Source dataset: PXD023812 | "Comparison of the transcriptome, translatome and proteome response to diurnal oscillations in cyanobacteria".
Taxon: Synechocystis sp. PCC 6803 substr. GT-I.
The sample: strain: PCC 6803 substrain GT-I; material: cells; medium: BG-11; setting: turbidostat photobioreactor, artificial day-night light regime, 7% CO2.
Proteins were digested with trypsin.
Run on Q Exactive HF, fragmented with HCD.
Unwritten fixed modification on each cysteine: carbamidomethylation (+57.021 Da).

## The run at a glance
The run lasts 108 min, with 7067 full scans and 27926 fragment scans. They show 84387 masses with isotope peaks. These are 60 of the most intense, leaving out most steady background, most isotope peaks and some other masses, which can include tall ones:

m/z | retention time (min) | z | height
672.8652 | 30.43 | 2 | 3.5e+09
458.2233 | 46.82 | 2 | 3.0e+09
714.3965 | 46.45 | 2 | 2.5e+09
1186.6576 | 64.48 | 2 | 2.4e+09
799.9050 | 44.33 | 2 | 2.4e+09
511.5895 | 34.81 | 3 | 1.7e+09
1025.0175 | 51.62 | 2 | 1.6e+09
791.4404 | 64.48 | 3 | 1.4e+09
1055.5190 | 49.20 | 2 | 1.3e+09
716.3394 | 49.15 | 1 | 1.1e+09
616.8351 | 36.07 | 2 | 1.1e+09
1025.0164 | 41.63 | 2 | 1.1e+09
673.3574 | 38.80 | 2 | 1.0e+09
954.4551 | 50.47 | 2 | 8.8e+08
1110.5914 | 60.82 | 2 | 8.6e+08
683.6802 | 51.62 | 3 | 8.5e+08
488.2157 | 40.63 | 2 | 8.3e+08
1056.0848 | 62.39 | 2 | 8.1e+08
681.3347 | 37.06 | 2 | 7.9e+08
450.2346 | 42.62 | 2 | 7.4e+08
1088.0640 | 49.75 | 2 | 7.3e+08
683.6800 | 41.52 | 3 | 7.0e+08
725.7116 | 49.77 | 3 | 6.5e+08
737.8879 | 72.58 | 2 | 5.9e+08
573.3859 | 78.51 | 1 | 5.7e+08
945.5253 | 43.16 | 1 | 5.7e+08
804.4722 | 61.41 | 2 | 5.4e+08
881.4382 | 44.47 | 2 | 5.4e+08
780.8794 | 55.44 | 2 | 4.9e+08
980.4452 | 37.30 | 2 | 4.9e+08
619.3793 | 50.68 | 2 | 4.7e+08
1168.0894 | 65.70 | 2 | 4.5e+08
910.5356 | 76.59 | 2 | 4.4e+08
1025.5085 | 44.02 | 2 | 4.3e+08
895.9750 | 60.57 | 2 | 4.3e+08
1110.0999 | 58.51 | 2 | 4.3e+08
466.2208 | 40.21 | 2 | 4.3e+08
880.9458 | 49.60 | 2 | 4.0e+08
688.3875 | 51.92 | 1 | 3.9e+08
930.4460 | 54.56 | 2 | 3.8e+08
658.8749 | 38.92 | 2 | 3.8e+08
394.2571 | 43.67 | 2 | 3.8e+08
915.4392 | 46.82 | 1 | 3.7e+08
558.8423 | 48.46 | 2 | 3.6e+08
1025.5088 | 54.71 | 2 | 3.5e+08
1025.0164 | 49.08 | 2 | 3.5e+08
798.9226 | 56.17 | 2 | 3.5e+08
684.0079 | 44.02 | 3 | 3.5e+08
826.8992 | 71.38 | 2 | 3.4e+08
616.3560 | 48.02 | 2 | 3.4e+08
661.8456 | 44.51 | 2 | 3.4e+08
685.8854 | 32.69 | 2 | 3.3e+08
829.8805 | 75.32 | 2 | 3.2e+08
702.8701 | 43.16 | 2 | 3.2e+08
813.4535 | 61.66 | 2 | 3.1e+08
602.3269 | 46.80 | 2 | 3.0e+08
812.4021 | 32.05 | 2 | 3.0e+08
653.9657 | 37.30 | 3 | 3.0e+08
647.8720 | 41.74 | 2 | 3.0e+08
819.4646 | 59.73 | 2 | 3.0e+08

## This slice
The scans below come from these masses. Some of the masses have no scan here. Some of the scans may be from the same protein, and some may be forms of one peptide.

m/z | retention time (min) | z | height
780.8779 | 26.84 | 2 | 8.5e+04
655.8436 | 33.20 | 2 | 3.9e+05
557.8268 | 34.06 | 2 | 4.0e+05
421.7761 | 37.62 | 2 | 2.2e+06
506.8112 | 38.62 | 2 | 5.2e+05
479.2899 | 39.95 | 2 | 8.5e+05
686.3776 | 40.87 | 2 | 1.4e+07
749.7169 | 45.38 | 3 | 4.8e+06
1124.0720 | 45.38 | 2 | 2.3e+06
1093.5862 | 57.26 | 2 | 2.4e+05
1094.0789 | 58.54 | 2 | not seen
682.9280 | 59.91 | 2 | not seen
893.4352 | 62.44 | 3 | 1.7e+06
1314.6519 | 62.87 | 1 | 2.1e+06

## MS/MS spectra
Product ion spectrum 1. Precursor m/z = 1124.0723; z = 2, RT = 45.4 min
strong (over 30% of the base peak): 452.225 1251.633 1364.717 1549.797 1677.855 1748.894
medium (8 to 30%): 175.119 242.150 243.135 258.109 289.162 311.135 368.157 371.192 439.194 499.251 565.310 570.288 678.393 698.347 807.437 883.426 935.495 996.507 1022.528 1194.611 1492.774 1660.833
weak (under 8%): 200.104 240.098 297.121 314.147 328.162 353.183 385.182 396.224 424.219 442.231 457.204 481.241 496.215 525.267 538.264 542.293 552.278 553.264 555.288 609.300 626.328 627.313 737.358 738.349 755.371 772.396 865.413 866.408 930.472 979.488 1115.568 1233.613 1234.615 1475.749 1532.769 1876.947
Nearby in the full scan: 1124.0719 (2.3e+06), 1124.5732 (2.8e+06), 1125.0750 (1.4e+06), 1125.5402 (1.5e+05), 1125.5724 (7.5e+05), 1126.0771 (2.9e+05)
Candidate peptides:
1. GAIEQAQGQLGATSQELIYNR (almost certain)
Interpreted peaks:
mz,ion
175.119,y1+
200.104,internal QA
240.098,internal EQ-H2O
242.150,b3+
243.135,internal IE
258.109,internal EQ
289.162,y2+
314.147,internal QGQ
328.162,internal QAQ
353.183,b4-H2O+
371.192,b4+
385.182,internal QAQG
442.231,internal AIEQ
452.225,y3+
457.204,internal EQAQ
481.241,b5-H2O+
499.251,b5+
542.293,a6+
552.278,b6-H2O+
553.264,b6-NH3+
565.310,y4+
570.288,b6+
678.393,y5+
698.347,b7+
737.358,b8-H2O+
738.349,b8-NH3+
755.371,b8+
807.437,y6+
865.413,b9-H2O+
866.408,b9-NH3+
883.426,b9+
930.472,y17-NH3++
935.495,y7+
979.488,b10-NH3+
996.507,b10+
1022.528,y8+
1115.568,parent-NH3++
1194.611,y10+
1233.613,y11-H2O+
1234.615,y11-NH3+
1251.633,y11+
1364.717,y12+
1475.749,y13-NH3+
1492.774,y13+
1532.769,y14-NH3+
1549.797,y14+
1660.833,y15-NH3+
1677.855,y15+
1748.894,y16+
1876.947,y17+

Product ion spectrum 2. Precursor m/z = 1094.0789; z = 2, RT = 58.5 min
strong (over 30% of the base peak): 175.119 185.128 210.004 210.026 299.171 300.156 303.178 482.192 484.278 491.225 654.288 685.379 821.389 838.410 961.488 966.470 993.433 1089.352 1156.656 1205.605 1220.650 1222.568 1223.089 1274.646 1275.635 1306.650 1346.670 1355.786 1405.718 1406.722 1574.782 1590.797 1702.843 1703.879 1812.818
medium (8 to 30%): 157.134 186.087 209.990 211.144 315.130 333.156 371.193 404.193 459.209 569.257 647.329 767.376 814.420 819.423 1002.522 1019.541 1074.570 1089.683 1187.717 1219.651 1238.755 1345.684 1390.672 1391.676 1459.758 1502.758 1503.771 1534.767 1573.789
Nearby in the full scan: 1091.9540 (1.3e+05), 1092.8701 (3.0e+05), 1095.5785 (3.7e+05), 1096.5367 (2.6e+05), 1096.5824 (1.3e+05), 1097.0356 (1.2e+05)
Candidate peptides:
1. LAIN(deam)ALGQVTGETVTESVLDR (highly likely)
Interpreted peaks:
mz,ion
157.134,a2+
175.119,y1+
185.128,b2+
299.171,internal LGQ
300.156,internal AIN(deam)
371.193,internal AIN(deam)A
484.278,b5+
819.423,y7+
1002.522,y9-NH3+
1019.541,y9+
1205.605,y11+
1306.650,y12+
1405.718,y13+
1406.722,y13+ M+1
1573.789,y15-NH3+
1574.782,y15-NH3+ M+1
1590.797,y15+
1703.879,y16+

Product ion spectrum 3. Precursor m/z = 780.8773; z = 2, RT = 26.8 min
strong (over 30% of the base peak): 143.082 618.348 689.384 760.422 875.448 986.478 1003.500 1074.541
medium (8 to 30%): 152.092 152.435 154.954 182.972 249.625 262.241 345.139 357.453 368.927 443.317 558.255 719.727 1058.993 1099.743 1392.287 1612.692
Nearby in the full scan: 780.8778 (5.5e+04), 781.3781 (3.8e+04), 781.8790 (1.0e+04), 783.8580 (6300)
Candidate peptides:
1. AATDQAQN(deam)AAEAGITK (highly likely)
Interpreted peaks:
mz,ion
143.082,b2+
345.139,internal TDQ
558.255,b6+
618.348,y6+
689.384,y7+
760.422,y8+
875.448,y9+
986.478,y10-NH3+
1003.500,y10+
1074.541,y11+

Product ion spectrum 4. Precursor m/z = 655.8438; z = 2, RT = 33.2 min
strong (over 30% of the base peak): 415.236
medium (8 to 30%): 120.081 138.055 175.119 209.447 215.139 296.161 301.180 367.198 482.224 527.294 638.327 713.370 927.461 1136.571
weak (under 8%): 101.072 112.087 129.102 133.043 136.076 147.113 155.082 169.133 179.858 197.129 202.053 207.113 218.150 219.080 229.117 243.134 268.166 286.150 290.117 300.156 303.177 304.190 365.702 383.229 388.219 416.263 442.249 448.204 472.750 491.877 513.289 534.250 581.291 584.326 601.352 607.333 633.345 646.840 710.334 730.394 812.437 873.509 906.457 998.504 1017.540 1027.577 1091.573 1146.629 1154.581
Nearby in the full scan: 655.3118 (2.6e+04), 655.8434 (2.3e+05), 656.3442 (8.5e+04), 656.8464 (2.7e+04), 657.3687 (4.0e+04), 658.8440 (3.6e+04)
Candidate peptides:
1. (pyro)-QAIADVEAAQRR (almost certain)
Interpreted peaks:
mz,ion
101.072,immonium Q
112.087,immonium R-NH3
155.082,a2+
175.119,y1+
229.117,internal VE
268.166,a3+
296.161,b3+
300.156,internal IAD
365.702,y6++
367.198,b4+
415.236,y7++
442.249,y3-NH3+
472.750,y8++
482.224,b5+
513.289,y4-NH3+
581.291,b6+
584.326,y5-NH3+
601.352,y5+
646.840,parent-H2O++
710.334,b7+
713.370,y6-NH3+
730.394,y6+
812.437,y7-NH3+
927.461,y8-NH3+
998.504,y9-NH3+
1136.571,b11+

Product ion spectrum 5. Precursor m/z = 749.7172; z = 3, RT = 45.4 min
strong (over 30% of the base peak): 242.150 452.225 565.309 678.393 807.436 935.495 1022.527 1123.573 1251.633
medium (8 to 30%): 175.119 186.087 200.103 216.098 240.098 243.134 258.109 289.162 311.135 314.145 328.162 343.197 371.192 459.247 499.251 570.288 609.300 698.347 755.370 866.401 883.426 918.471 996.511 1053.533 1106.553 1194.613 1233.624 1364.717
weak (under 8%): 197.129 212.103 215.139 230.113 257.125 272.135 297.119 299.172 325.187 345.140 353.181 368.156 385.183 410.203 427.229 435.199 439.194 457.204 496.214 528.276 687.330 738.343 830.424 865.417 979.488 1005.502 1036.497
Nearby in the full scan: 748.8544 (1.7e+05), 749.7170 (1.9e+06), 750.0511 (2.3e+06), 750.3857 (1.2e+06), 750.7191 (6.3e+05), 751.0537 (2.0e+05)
Same neutral mass as scan 1, at another charge and at about the same time. Shared peaks include that scan's y4+, y5+, y6+, y7+, y8+, y10+, y11+ and y12+.
Candidate peptides:
1. GAIEQAQGQLGATSQELIYNR (almost certain)
Interpreted peaks:
mz,ion
175.119,y1+
186.087,internal QG
200.103,internal QA
212.103,internal GAT-H2O
215.139,internal IE-CO
216.098,internal SQ
230.113,internal GAT
240.098,internal EQ-H2O
242.150,b3+
243.134,internal IE
257.125,internal AQG
258.109,internal EQ
272.135,y2-NH3+
289.162,y2+
299.172,internal GQL
314.145,internal QGQ
328.162,internal QAQ
343.197,a4+
345.140,internal SQE
353.181,b4-H2O+
371.192,b4+
385.183,internal QAQG
427.229,internal QGQL
435.199,y3-NH3+
452.225,y3+
457.204,internal EQAQ
459.247,y7-H2O++
499.251,b5+
565.309,y4+
570.288,b6+
678.393,y5+
698.347,b7+
738.343,b8-NH3+
755.370,b8+
807.436,y6+
830.424,y15-H2O++
865.417,b9-H2O+
866.401,b9-NH3+
883.426,b9+
918.471,y7-NH3+
935.495,y7+
979.488,b10-NH3+
996.511,b10+
1005.502,y8-NH3+
1022.527,y8+
1036.497,b11-NH3+
1053.533,b11+
1106.553,b12-H2O+
1123.573,y9+
1194.613,y10+
1233.624,y11-H2O+
1251.633,y11+
1364.717,y12+

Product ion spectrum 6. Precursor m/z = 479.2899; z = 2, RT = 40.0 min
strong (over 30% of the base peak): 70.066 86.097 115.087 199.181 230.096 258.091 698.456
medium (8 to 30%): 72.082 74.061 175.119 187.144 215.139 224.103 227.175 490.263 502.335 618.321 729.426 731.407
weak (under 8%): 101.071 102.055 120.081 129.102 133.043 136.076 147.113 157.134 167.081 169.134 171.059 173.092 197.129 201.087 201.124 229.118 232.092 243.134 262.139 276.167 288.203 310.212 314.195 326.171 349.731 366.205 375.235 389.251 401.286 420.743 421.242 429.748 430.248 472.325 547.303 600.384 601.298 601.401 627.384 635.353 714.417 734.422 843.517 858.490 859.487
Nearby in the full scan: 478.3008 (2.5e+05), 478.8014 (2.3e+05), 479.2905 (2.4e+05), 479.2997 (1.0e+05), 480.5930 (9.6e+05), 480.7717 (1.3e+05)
Candidate peptides:
1. LLIQDISR (almost certain)
Interpreted peaks:
mz,ion
86.097,immonium L/I
101.071,immonium Q
175.119,y1+
199.181,a2+
227.175,b2+
366.205,y6++
375.235,y3+
490.263,y4+
601.298,y5-NH3+
618.321,y5+
731.407,y6+

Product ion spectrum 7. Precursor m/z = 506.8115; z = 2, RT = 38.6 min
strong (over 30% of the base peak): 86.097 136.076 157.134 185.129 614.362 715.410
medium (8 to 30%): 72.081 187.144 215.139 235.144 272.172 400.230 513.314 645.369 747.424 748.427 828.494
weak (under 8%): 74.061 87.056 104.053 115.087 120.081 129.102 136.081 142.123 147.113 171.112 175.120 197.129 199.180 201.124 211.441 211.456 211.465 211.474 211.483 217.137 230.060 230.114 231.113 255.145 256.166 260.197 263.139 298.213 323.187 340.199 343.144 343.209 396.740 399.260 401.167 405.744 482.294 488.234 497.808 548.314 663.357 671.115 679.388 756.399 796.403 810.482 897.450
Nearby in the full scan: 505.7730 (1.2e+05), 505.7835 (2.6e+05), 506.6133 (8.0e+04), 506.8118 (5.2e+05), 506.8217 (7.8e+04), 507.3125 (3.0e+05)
Candidate peptides:
1. ALLTTLQPR (almost certain)
Interpreted peaks:
mz,ion
74.061,immonium T
86.097,immonium L/I
157.134,a2+
175.120,y1+
185.129,b2+
187.144,internal LT-CO
197.129,internal LT-H2O
215.139,internal LT
255.145,y2-NH3+
272.172,y2+
298.213,b3+
399.260,b4+
400.230,y3+
405.744,y7-H2O++
482.294,b5-H2O+
497.808,parent-H2O++
513.314,y4+
614.362,y5+
715.410,y6+
810.482,y7-H2O+
828.494,y7+

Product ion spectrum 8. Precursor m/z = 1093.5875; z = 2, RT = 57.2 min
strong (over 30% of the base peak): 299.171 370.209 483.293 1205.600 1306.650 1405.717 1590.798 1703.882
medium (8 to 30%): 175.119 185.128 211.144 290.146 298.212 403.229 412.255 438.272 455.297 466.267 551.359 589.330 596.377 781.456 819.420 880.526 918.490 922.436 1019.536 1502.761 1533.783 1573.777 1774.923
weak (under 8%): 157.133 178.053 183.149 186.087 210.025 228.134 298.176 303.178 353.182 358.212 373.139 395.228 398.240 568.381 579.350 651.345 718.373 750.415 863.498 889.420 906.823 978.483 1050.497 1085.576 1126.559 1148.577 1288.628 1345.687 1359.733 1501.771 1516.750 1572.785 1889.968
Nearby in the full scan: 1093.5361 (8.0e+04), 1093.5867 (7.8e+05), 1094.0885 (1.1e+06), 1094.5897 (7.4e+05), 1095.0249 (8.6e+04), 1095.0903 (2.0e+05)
Compared with scan 2, the neutral mass is about 0.98 Da lighter. The peaks in common include scan 2's y1+, y7+, y9+, y11+, y12+, y13+, y15+ and y16+. Shifted by that mass: scan 2's b5+ to 483.293.
Candidate peptides:
1. LAINALGQVTGETVTESVLDR (almost certain)
Interpreted peaks:
mz,ion
157.133,a2+
175.119,y1+
185.128,b2+
186.087,internal NA
228.134,internal IN
290.146,y2+
298.212,b3+
299.171,internal AIN
370.209,internal AINA
395.228,b4-NH3+
398.240,internal LGQV
403.229,y3+
412.255,b4+
455.297,a5+
466.267,b5-NH3+
483.293,b5+
568.381,a6+
579.350,b6-NH3+
589.330,y5+
596.377,b6+
718.373,y6+
781.456,b8+
819.420,y7+
863.498,b9-NH3+
880.526,b9+
918.490,y8+
1019.536,y9+
1148.577,y10+
1205.600,y11+
1288.628,y12-H2O+
1306.650,y12+
1405.717,y13+
1516.750,y14-NH3+
1533.783,y14+
1572.785,y15-H2O+
1573.777,y15-NH3+
1590.798,y15+
1703.882,y16+
1774.923,y17+

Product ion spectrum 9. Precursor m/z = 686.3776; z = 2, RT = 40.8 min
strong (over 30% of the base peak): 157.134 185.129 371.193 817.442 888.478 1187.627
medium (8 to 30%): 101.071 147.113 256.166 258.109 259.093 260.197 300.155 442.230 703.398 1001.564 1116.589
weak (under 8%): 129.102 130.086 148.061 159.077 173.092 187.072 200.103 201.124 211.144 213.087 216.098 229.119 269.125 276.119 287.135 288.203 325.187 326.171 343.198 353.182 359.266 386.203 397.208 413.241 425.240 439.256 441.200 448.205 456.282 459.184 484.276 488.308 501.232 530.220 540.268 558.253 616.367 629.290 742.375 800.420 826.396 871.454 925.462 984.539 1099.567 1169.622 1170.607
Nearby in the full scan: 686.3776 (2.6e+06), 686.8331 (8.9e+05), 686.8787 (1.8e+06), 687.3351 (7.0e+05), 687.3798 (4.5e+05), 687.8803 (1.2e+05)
Candidate peptides:
1. AIADLANSQEVLK (almost certain)
Interpreted peaks:
mz,ion
101.071,immonium Q
129.102,y1-H2O+
130.086,y1-NH3+
147.113,y1+
157.134,a2+
185.129,b2+
187.072,internal AD
201.124,internal DL-CO
216.098,internal SQ
229.119,internal DL
256.166,b3+
258.109,internal QE
260.197,y2+
300.155,internal IAD
343.198,y6-H2O++
353.182,b4-H2O+
359.266,y3+
371.193,b4+
413.241,internal IADL
456.282,a5+
459.184,internal NSQE
484.276,b5+
488.308,y4+
616.367,y5+
703.398,y6+
800.420,y7-NH3+
817.442,y7+
871.454,y8-NH3+
888.478,y8+
984.539,y9-NH3+
1001.564,y9+
1099.567,y10-NH3+
1116.589,y10+
1169.622,y11-H2O+
1170.607,y11-NH3+
1187.627,y11+
Further peaks fit a co-eluting peptide: ASQVDPDLVTAQE, 2+, precursor 686.83. Ions: y1+ 148.061, b2+ 159.077, y2+ 276.119, b3+ 287.135, b4+ 386.203, y4+ 448.205, b5+ 501.232, b8+ 826.396, b9+ 925.462

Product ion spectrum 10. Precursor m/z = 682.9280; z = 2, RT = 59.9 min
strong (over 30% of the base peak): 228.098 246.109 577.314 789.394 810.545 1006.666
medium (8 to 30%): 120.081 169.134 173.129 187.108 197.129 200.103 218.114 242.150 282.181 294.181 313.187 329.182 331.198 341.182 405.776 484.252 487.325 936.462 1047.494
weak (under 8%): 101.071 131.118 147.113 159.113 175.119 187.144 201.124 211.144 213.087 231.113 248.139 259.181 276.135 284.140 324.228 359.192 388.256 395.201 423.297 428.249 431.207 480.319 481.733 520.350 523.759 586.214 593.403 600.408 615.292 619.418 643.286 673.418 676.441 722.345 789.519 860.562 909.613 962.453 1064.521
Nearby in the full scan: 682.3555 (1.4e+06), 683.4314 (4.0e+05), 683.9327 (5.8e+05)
Candidate peptides:
1. SGTLPVPLIVGLAK (almost certain)
Interpreted peaks:
mz,ion
147.113,y1+
169.134,internal PV-CO
197.129,internal PV
201.124,y2-NH3+
211.144,internal LP
218.114,a3+
228.098,b3-H2O+
242.150,internal GLA
246.109,b3+
294.181,internal PVP
324.228,internal PLI
331.198,a4+
341.182,b4-H2O+
359.192,b4+
388.256,y4+
405.776,y8++
423.297,internal VPLI
480.319,internal PLIVG
487.325,y5+
520.350,internal PVPLI
593.403,internal PLIVGL
600.408,y6+
619.418,internal PVPLIV
810.545,y8+
909.613,y9+
1006.666,y10+

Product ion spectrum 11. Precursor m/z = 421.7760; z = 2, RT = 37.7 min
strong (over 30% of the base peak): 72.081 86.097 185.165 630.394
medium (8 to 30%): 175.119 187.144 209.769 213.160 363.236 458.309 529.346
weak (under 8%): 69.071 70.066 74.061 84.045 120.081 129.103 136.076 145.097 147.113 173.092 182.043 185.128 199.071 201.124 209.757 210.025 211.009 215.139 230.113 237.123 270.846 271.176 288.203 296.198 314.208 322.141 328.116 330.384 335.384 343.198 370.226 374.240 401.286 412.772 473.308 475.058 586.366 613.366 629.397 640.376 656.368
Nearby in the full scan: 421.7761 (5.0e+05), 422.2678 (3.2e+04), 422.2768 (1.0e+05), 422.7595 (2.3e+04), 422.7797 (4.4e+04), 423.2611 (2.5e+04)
Candidate peptides:
1. VITAGLLR (almost certain)
Interpreted peaks:
mz,ion
72.081,immonium V
74.061,immonium T
86.097,immonium L/I
145.097,internal TA-CO
173.092,internal TA
175.119,y1+
185.165,a2+
187.144,internal IT-CO
213.160,b2+
215.139,internal IT
230.113,internal TAG
271.176,y2-NH3+
288.203,y2+
296.198,b3-H2O+
314.208,b3+
343.198,internal ITAG
363.236,y7-H2O++
401.286,y3+
412.772,parent-H2O++
458.309,y4+
529.346,y5+
613.366,y6-NH3+
630.394,y6+

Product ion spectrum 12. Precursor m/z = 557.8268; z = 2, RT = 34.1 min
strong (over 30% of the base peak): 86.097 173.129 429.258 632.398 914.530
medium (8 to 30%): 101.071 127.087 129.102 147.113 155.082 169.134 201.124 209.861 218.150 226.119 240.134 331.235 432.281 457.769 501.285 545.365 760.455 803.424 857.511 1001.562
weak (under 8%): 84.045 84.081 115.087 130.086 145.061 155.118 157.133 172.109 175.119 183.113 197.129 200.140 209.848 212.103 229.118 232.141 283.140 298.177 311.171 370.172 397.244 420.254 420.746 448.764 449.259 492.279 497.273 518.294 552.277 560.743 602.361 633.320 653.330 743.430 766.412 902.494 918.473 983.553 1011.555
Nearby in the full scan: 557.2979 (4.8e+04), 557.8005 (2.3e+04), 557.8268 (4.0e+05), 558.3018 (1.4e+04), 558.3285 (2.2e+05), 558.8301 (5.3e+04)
Candidate peptides:
1. LSGPQSLTIAK (almost certain)
Interpreted peaks:
mz,ion
84.045,immonium Q-NH3
84.081,immonium K-NH3
86.097,immonium L/I
101.071,immonium Q
127.087,internal GP-CO
129.102,y1-H2O+
130.086,y1-NH3+
145.061,internal SG
147.113,y1+
155.082,internal GP
173.129,a2+
183.113,b2-H2O+
200.140,y2-H2O+
201.124,b2+
218.150,y2+
226.119,internal PQ
240.134,b3-H2O+
283.140,internal GPQ
331.235,y3+
370.172,internal SGPQ
420.254,y8-H2O++
420.746,y8-NH3++
429.258,y8++
432.281,y4+
448.764,y9-H2O++
449.259,y9-NH3++
457.769,y9++
492.279,y10-H2O++
501.285,y10++
545.365,y5+
552.277,b6-H2O+
632.398,y6+
743.430,y7-NH3+
760.455,y7+
766.412,b8-H2O+
857.511,y8+
914.530,y9+
983.553,y10-H2O+
1001.562,y10+

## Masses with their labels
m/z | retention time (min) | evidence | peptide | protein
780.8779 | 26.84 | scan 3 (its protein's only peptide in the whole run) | AATDQAQN(deam)AAEAGITK | Slr0226 protein (Q55698) (rests on one peptide)
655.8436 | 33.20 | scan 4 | (pyro)-QAIADVEAAQRR | Sll1053 protein (P72647)
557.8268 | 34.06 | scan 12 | LSGPQSLTIAK | mnmE
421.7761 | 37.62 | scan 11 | VITAGLLR | Sll1053 protein (P72647)
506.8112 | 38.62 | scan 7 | ALLTTLQPR | nifS
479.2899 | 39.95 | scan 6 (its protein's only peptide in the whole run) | LLIQDISR | Slr0121 protein (Q55897) (rests on one peptide)
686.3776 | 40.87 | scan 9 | AIADLANSQEVLK | Sll0180 protein (Q55776)
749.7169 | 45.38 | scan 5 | GAIEQAQGQLGATSQELIYNR | Sll0180 protein (Q55776)
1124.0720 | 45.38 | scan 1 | GAIEQAQGQLGATSQELIYNR | Sll0180 protein (Q55776)
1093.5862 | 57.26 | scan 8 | LAINALGQVTGETVTESVLDR | mnmE
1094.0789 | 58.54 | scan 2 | LAIN(deam)ALGQVTGETVTESVLDR | mnmE
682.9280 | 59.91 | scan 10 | SGTLPVPLIVGLAK | nifS
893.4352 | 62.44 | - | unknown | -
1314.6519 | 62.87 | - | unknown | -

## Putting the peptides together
- Scans 1, 5 and 9: 2 peptides of Sll0180 protein (sll0180, Q55776). These scans cover residues 149-161 and 266-286 of its 501 residues.
- Scans 2, 8 and 12: 2 peptides of tRNA modification GTPase MnmE (mnmE, P73839). These scans cover residues 26-36 and 427-447 of its 456 residues.
- Scans 4 and 11: 2 peptides of Sll1053 protein (sll1053, P72647). These scans cover residues 243-254 and 493-500 of its 520 residues.
- Scans 7 and 10: 2 peptides of cysteine desulfurase (nifS, Q55602). These scans cover residues 238-251 and 309-317 of its 386 residues.